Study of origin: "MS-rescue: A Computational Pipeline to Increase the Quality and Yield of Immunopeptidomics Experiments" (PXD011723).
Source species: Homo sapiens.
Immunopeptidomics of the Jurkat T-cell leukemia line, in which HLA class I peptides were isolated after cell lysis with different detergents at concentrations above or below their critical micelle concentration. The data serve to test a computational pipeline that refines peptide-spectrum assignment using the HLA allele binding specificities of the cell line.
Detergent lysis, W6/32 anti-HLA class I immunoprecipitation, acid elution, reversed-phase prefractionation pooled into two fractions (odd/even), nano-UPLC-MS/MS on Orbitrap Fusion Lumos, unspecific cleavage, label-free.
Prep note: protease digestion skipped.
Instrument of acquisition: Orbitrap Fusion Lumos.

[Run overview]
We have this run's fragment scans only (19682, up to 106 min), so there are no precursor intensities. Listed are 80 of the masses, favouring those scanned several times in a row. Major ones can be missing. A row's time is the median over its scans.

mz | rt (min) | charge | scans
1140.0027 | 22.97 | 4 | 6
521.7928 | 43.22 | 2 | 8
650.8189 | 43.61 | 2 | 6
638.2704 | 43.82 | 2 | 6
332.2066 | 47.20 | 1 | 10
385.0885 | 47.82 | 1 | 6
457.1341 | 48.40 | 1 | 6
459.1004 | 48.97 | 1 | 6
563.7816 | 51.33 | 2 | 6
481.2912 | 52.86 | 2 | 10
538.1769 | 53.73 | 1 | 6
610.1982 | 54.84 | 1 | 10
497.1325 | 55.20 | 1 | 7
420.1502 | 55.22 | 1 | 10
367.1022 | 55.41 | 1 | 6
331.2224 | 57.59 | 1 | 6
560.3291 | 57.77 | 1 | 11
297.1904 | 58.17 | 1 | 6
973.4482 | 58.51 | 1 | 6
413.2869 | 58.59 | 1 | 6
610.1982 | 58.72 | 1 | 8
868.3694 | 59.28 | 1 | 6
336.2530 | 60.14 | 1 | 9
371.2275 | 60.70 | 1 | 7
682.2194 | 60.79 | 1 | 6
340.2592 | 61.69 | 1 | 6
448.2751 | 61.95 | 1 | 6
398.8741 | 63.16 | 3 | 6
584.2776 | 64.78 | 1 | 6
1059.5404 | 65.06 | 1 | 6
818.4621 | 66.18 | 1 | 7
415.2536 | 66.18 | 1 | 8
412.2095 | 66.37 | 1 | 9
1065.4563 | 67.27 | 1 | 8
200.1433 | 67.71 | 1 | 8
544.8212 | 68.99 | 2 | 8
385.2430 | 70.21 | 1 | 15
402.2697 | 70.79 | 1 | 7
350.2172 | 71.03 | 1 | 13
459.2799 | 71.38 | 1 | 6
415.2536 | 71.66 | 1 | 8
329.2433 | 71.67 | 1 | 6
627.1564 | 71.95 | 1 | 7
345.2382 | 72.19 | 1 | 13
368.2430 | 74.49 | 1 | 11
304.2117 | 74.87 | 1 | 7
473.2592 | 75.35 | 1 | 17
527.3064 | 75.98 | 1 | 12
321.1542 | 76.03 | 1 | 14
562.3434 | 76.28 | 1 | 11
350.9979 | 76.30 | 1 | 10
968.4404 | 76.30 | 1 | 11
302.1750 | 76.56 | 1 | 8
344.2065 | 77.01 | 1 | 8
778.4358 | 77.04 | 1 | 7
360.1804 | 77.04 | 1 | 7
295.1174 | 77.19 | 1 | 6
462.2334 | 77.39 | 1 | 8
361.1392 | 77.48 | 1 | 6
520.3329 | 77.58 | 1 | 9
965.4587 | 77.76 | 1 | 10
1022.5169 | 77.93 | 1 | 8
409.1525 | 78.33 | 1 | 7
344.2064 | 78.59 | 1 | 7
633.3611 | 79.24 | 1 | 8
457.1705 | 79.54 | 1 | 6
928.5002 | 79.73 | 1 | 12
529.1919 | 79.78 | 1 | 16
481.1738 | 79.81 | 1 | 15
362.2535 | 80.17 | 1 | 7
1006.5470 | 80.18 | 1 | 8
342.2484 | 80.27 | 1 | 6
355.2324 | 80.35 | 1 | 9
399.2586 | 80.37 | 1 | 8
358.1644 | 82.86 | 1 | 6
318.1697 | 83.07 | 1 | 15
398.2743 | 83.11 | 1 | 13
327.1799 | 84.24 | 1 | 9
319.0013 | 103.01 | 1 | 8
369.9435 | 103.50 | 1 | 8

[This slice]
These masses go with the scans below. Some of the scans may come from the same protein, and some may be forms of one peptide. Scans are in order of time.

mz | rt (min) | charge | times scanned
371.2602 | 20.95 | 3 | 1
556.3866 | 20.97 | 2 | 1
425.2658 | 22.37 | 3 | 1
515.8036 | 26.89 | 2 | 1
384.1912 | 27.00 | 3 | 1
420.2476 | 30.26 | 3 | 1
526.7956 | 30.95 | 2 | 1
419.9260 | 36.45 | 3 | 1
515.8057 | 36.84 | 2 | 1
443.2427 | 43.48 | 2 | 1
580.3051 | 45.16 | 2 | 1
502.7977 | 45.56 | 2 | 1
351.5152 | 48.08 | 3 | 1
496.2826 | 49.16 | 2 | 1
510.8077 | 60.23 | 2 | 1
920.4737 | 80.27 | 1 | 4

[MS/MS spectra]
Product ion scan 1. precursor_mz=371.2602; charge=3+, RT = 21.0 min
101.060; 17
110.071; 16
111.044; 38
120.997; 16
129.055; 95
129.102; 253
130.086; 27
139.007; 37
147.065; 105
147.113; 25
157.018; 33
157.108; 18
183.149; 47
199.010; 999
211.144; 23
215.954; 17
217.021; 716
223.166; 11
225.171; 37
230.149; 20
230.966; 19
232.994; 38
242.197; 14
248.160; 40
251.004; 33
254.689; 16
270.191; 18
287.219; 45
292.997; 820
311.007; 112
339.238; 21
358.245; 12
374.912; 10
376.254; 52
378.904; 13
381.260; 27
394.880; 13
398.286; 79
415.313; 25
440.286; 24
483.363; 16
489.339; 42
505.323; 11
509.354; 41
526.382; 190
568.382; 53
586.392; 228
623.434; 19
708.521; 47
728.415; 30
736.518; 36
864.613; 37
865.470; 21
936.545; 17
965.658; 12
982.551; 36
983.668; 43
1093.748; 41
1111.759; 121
Plausible peptides:
1) RIKKPIKTK - 99%
Marked peaks:
y1-H2O: 129.102
y1-NH3: 130.086
y1: 147.113
y2-H2O: 230.149
a2: 242.197
y2: 248.160
b4-H2O²⁺: 254.689
b2: 270.191
y3-H2O: 358.245
y3: 376.254
b3-NH3: 381.260
b3: 398.286
y4: 489.339
b4-NH3: 509.354
b4: 526.382
y5-H2O: 568.382
y5: 586.392
b5: 623.434
a6: 708.521
b6: 736.518
b7: 864.613
b8: 965.658
precursor: 1111.759

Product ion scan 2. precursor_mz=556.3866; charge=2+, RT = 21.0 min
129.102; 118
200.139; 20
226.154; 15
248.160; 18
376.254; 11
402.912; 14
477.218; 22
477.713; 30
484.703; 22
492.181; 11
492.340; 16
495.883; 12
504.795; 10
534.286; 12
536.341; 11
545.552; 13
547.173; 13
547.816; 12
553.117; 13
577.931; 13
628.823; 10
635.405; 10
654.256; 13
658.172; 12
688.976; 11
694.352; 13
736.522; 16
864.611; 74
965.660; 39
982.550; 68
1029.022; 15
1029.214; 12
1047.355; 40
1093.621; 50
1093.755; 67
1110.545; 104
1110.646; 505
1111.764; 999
The same neutral mass as scan 1, in a different charge state and at about the same time. Recurring here: scan 1's b6, b7, b8, y2 and y3.
Plausible peptides:
1) RIKKPIKTK - 90%
Marked peaks:
y1-H2O: 129.102
y2: 248.160
y3: 376.254
b6: 736.522
b7: 864.611
b8: 965.660
precursor: 1111.764

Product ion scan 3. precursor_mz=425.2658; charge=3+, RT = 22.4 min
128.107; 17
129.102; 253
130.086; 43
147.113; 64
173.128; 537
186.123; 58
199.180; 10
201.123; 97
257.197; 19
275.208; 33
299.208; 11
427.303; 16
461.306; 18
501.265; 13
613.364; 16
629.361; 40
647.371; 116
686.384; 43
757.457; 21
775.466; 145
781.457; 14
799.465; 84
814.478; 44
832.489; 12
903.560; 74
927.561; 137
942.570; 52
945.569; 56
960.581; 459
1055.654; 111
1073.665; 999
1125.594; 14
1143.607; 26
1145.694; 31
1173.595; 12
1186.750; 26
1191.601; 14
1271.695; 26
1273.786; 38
Plausible peptides:
1) SIIGKKGESVKK - 99%
Marked peaks:
y1-H2O: 129.102
y1-NH3: 130.086
y1: 147.113
a2: 173.128
GK internal: 186.123
b2: 201.123
y2-H2O: 257.197
y2: 275.208
IGK internal: 299.208
IGKK internal: 427.303
y4: 461.306
y6-H2O: 629.361
y6: 647.371
y7-H2O: 757.457
y7: 775.466
y8: 903.560
y9-H2O: 942.570
y9: 960.581
y10-H2O: 1055.654
y10: 1073.665
y11: 1186.750
precursor: 1273.786

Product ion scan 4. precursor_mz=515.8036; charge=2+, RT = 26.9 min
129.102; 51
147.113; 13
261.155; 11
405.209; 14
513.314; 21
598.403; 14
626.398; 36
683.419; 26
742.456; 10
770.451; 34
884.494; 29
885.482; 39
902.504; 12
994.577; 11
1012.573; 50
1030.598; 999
Plausible peptides:
1) RVGTVIGSNK - 90%
Marked peaks:
y1-H2O: 129.102
y1: 147.113
y2: 261.155
y4: 405.209
b5: 513.314
a6: 598.403
b6: 626.398
b7: 683.419
a8: 742.456
b8: 770.451
b9: 884.494
precursor: 1030.598

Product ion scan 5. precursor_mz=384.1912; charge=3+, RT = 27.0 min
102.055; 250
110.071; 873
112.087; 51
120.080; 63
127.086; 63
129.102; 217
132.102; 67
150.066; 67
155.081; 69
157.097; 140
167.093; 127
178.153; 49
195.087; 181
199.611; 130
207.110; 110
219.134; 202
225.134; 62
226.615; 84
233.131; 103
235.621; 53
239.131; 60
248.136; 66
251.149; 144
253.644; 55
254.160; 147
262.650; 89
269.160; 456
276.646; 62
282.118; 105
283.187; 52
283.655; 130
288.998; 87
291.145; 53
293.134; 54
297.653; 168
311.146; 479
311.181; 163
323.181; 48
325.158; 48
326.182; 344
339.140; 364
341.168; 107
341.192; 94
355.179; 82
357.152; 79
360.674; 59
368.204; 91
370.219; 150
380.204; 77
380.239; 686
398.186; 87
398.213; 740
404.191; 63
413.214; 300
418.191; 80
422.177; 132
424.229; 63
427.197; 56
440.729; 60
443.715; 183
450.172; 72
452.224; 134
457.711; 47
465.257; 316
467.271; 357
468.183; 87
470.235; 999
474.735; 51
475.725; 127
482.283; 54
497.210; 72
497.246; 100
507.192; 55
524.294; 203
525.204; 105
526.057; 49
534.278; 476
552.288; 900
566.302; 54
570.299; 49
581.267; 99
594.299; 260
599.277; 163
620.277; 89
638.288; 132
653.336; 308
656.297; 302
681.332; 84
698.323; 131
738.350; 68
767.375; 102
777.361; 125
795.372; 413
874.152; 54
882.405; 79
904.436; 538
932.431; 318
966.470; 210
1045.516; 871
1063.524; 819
Plausible peptides:
1) TTHLNGGHNSL - 95%
Marked peaks:
immonium H: 110.071
y1: 132.102
y2: 219.134
y4-H2O²⁺: 226.615
y4²⁺: 235.621
b7²⁺: 341.168
y4-H2O: 452.224
b9-H2O²⁺: 457.711
y4: 470.235
y9²⁺: 474.735
a7: 653.336
b7: 681.332
y7: 698.323
a9: 904.436
b9: 932.431

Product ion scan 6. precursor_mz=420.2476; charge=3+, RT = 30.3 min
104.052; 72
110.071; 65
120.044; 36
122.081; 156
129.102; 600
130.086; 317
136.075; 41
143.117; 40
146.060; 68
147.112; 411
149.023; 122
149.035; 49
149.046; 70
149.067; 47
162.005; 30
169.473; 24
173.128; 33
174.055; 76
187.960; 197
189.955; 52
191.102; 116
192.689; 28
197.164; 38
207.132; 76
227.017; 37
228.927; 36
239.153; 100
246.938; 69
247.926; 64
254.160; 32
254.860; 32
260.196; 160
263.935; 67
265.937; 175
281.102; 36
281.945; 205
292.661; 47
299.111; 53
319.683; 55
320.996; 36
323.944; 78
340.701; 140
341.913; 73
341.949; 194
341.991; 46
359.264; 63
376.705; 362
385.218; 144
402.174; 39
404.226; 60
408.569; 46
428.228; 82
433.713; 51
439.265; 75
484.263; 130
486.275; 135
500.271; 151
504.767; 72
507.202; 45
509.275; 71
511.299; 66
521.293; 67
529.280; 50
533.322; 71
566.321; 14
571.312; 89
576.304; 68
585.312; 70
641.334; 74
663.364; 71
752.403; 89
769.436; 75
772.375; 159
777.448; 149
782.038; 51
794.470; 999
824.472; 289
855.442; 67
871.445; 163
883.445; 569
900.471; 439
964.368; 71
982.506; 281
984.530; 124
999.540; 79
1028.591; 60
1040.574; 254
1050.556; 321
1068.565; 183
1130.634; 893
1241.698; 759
Plausible peptides:
1) KLRQENMVLK - 99%
Marked peaks:
immonium M: 104.052
y1-H2O: 129.102
y1-NH3: 130.086
y1: 147.112
y2: 260.196
b5-NH3²⁺: 319.683
y3: 359.264
b6-NH3²⁺: 376.705
b6²⁺: 385.218
b8²⁺: 500.271
y8²⁺: 509.275
b6-NH3: 752.403
b6: 769.436
b7-NH3: 883.445
b7: 900.471
b8-NH3: 982.506
b8: 999.540
y9: 1130.634

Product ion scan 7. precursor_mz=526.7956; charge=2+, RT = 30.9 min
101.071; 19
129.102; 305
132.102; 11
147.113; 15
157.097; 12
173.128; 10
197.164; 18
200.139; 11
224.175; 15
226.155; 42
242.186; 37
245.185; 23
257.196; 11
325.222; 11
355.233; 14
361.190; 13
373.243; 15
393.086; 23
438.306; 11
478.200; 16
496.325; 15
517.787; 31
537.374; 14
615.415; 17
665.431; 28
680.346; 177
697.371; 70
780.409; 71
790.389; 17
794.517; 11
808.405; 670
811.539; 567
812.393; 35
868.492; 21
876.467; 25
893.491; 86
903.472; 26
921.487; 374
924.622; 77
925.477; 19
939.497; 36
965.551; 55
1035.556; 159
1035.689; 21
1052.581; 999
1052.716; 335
Plausible peptides:
1) SPTRTHQLL - 99%
Marked peaks:
immonium Q: 101.071
y1: 132.102
a2: 157.097
y2: 245.185
y3-H2O: 355.233
y3: 373.243
precursor-H2O²⁺: 517.787
b6: 680.346
a7: 780.409
b7-H2O: 790.389
b7: 808.405
y7: 868.492
a8: 893.491
b8-H2O: 903.472
b8: 921.487
y8: 965.551
precursor: 1052.581

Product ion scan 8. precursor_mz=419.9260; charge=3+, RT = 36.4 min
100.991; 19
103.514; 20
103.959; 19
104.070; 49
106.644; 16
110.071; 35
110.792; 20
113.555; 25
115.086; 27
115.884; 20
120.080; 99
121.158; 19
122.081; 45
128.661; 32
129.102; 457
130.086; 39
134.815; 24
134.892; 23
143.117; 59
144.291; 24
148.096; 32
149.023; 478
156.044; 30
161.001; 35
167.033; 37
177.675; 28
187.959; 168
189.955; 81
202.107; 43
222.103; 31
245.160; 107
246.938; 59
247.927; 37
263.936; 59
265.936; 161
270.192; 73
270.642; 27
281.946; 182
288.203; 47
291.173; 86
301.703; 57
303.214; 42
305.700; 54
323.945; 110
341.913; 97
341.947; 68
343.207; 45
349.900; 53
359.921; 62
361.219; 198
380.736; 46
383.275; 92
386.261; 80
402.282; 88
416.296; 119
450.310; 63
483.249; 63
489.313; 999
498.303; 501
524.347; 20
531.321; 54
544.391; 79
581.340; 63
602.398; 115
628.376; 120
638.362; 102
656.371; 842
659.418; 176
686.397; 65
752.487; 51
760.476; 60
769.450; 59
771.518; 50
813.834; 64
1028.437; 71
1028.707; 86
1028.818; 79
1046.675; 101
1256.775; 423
Plausible peptides:
1) RILDTGISVRK - 99%
Marked peaks:
y1-H2O: 129.102
y1-NH3: 130.086
y4²⁺: 245.160
b2: 270.192
b5-H2O²⁺: 291.173
y5²⁺: 301.703
y2: 303.214
SVR internal: 343.207
y7²⁺: 380.736
b3: 383.275
y3: 402.282
y4: 489.313
b4: 498.303
b5-H2O: 581.340
y5: 602.398
a6: 628.376
b6-H2O: 638.362
b6: 656.371
y6: 659.418
b7: 769.450

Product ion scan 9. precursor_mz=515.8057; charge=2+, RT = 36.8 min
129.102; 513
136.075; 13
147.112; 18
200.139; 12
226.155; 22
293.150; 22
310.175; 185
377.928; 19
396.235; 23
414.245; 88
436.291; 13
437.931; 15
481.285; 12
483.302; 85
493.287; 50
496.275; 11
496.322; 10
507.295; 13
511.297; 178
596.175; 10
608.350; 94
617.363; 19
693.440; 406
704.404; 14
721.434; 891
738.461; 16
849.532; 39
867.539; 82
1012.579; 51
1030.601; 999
Plausible peptides:
1) RVASPPIKY - 99%
Marked peaks:
immonium Y: 136.075
y2-NH3: 293.150
y2: 310.175
b4-H2O: 396.235
b4: 414.245
PPIK internal: 436.291
a5: 483.302
b5-H2O: 493.287
precursor-NH3²⁺: 507.295
b5: 511.297
b6: 608.350
y5: 617.363
a7: 693.440
b7: 721.434
b8: 849.532
precursor: 1030.601

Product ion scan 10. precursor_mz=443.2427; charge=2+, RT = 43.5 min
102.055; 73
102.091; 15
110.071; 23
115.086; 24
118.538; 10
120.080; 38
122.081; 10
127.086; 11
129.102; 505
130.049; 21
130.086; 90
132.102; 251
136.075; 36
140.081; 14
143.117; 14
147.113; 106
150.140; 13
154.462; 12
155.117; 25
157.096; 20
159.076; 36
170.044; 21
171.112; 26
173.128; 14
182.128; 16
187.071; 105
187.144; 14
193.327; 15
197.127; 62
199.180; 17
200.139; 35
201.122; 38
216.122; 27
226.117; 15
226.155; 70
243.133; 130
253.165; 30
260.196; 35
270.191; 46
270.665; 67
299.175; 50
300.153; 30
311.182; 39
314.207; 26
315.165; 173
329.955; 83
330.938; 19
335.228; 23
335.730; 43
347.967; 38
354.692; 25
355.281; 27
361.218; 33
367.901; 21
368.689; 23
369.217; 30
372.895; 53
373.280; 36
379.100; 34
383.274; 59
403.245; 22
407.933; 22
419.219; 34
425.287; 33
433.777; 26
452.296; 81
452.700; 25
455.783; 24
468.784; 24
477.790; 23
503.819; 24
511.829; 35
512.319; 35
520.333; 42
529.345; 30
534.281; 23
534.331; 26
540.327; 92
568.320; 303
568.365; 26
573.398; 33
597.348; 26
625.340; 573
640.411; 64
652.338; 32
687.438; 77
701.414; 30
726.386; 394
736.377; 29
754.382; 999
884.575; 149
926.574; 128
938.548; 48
Plausible peptides:
1) TVNPRGEL - 50%
Marked peaks:
immonium E: 102.055
y1: 132.102
a2: 173.128
b2: 201.122
y2-H2O: 243.133
y3-H2O: 300.153
PRG internal: 311.182
b3: 315.165
b7-H2O²⁺: 368.689
a5: 540.327
b5: 568.320
a6: 597.348
b6: 625.340
a7: 726.386
b7-H2O: 736.377
b7: 754.382

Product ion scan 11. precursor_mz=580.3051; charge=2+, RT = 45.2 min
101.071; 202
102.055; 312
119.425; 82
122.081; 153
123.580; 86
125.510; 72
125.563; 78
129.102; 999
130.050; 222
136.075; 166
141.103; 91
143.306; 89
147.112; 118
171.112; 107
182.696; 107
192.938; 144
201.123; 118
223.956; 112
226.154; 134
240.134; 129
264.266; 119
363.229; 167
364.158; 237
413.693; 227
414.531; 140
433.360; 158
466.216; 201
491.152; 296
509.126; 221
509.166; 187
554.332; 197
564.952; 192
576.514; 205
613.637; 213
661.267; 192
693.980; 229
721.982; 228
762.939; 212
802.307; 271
Plausible peptides: unknown

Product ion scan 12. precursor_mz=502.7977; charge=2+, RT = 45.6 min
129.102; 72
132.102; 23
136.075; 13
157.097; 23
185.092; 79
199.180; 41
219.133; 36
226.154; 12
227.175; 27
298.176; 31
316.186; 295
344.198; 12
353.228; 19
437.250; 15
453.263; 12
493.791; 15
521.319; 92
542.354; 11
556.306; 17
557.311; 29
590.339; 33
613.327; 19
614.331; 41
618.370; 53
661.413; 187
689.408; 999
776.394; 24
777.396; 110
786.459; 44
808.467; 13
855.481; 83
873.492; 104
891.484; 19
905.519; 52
Plausible peptides:
1) KPKPHTPSL - 85%
2) HKVAPGVPSI - 10%
Marked peaks (top candidate):
y1: 132.102
PS-CO internal: 157.097
PS internal: 185.092
y2: 219.133
b2: 226.154
y3-H2O: 298.176
y3: 316.186
b8²⁺: 437.250
precursor-H2O²⁺: 493.791
a6: 661.413
b6: 689.408
b7: 786.459
b8-H2O: 855.481
b8: 873.492

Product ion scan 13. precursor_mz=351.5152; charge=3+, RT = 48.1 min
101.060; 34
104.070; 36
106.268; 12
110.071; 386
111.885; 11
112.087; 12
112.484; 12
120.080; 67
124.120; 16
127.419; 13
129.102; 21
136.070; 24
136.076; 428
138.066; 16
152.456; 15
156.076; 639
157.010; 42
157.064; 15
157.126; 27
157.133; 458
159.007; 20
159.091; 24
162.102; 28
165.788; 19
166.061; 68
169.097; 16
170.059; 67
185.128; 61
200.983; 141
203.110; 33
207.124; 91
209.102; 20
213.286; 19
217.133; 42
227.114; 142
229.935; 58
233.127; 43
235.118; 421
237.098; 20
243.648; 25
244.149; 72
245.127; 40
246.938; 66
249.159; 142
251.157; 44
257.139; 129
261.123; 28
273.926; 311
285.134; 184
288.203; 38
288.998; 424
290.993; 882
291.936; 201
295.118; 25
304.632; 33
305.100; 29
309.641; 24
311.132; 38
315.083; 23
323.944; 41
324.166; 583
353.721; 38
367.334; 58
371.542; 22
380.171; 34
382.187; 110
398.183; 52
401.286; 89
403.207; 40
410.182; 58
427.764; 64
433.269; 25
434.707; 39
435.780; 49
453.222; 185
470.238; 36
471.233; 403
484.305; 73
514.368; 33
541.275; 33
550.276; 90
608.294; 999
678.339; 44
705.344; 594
Plausible peptides:
1) ALYPHFPAH - 99%
Marked peaks:
immonium H: 110.071
immonium F: 120.080
immonium Y: 136.076
y1-H2O: 138.066
y1: 156.076
a2: 157.133
PA internal: 169.097
b2: 185.128
PH-CO internal: 207.124
y2-H2O: 209.102
FP-CO internal: 217.133
y2: 227.114
YP-CO internal: 233.127
PH internal: 235.118
FP internal: 245.127
HF-CO internal: 257.139
YP internal: 261.123
HF internal: 285.134
y3: 324.166
PHF internal: 382.187
YPH internal: 398.183
y7²⁺: 434.707
y4-H2O: 453.222
y4: 471.233
PHFPA internal: 550.276
y5: 608.294
y6: 705.344
Likely co-fragmented peptide: SPREALIRL (3+, m/z 352.22): y2 288.203, y3 401.286, b4 470.238, y4 514.368, b5 541.275

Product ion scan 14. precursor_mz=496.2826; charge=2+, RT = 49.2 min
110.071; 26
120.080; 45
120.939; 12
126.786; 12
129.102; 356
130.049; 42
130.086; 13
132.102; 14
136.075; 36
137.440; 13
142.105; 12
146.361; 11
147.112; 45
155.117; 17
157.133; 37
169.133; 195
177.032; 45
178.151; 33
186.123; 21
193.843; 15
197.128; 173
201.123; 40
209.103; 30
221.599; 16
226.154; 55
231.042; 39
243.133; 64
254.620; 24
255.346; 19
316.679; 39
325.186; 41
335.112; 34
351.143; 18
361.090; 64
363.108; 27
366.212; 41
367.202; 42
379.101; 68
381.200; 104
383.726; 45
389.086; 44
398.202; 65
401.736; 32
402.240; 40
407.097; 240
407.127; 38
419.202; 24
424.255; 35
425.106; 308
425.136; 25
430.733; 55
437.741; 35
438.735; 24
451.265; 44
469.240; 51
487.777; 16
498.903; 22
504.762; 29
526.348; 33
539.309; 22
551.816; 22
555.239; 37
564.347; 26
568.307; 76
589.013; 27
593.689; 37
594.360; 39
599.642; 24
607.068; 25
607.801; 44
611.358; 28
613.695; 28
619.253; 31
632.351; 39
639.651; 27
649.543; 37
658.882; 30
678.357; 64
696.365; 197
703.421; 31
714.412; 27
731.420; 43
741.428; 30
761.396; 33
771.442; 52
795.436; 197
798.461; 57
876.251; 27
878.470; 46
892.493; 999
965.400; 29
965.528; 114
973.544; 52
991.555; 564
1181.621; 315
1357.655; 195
Plausible peptides:
1) VPVQVAHEL - 99%
Marked peaks:
immonium H: 110.071
y1: 132.102
a2: 169.133
b2: 197.128
y2-H2O: 243.133
PVQ internal: 325.186
b7²⁺: 366.212
y3: 398.202
b4: 424.255
b8²⁺: 430.733
y8-H2O²⁺: 437.741
y4: 469.240
y5: 568.307
b6: 594.360
PVQVAH internal: 632.351
y6-H2O: 678.357
y6: 696.365
a7: 703.421
b7: 731.420
y7: 795.436
y8: 892.493
precursor: 991.555

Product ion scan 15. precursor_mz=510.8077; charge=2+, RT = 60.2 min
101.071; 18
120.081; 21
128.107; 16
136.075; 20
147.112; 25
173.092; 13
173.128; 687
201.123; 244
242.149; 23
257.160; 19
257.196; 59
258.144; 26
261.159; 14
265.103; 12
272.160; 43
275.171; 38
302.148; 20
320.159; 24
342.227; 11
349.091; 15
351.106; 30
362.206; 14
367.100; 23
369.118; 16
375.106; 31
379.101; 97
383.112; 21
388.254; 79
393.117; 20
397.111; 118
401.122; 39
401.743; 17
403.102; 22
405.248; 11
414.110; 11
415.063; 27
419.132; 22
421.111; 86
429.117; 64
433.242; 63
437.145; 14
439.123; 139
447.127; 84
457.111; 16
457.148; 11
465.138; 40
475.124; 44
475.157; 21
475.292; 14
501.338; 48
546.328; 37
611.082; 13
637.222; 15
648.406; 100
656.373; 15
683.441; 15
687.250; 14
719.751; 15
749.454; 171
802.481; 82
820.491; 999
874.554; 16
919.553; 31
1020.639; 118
Plausible peptides:
1) TVATFILQK - 99%
Marked peaks:
immonium Q: 101.071
immonium F: 120.081
y1: 147.112
AT internal: 173.092
a2: 173.128
b2: 201.123
LQ internal: 242.149
y2-H2O: 257.160
y2-NH3: 258.144
FI internal: 261.159
b3: 272.160
y2: 275.171
ATF-H2O internal: 302.148
ATF internal: 320.159
TFI internal: 362.206
y3: 388.254
y7-H2O²⁺: 401.743
ATFI internal: 433.242
TFIL internal: 475.292
y4: 501.338
y5: 648.406
y6: 749.454
y7-H2O: 802.481
y7: 820.491
y8: 919.553

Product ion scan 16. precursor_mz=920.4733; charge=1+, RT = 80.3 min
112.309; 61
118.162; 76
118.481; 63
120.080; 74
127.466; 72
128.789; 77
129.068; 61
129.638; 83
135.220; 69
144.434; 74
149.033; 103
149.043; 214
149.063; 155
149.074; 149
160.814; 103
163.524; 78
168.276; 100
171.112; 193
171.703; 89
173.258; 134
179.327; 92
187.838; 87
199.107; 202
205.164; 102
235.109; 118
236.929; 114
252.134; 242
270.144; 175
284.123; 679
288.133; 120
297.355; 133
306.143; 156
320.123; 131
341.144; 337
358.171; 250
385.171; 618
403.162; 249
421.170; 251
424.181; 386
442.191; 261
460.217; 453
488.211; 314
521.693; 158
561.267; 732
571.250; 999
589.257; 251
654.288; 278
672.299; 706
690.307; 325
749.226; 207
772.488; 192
Plausible peptides:
1) TPADGFTVL - 99%
Marked peaks:
immonium F: 120.080
a2: 171.112
b2: 199.107
b3: 270.144
PAD internal: 284.123
GFT-H2O internal: 288.133
GFT internal: 306.143
DGF internal: 320.123
PADG internal: 341.144
b4: 385.171
DGFT internal: 421.170
b5-H2O: 424.181
b5: 442.191
PADGF internal: 488.211
a6: 561.267
b6-H2O: 571.250
b6: 589.257
b7-H2O: 672.299
b7: 690.307

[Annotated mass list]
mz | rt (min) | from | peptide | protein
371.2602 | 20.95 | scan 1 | RIKKPIKTK | FMNL3
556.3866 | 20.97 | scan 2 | RIKKPIKTK | FMNL3
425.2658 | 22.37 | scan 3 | SIIGKKGESVKK | PCBP2
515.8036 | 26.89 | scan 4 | RVGTVIGSNK | PARP1
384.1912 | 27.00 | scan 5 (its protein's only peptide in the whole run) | TTHLNGGHNSL | ZNF518B (rests on one peptide)
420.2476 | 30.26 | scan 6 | KLRQENMVLK | SREBF2
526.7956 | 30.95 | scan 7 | SPTRTHQLL | SREBF2 (or a close relative)
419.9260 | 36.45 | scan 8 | RILDTGISVRK | NIPBL
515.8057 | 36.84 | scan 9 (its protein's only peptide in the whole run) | RVASPPIKY | PPAT (rests on one peptide)
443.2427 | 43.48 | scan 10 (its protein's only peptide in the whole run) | TVNPRGEL (uncertain) | LPIN3, if the peptide is right (rests on one peptide)
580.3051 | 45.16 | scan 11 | unlabelled | -
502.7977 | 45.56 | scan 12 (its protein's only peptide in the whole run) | KPKPHTPSL | ATXN7 (rests on one peptide)
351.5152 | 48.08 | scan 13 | ALYPHFPAH | ANAPC1
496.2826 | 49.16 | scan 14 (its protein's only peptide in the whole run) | VPVQVAHEL | Putative uncharacterized protein FLJ31958 (Q96MT0) (rests on one peptide)
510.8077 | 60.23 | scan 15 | TVATFILQK | CNOT9
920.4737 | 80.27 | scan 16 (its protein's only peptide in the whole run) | TPADGFTVL | MACROH2A1 (rests on one peptide)

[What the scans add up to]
- Scans 6 and 7: 2 peptides of Sterol regulatory element-binding protein 2 (SREBF2, Q12772). These scans cover residues 386-395 and 1046-1054 of its 1141 residues. 1 of the peptides could also come from a close relative.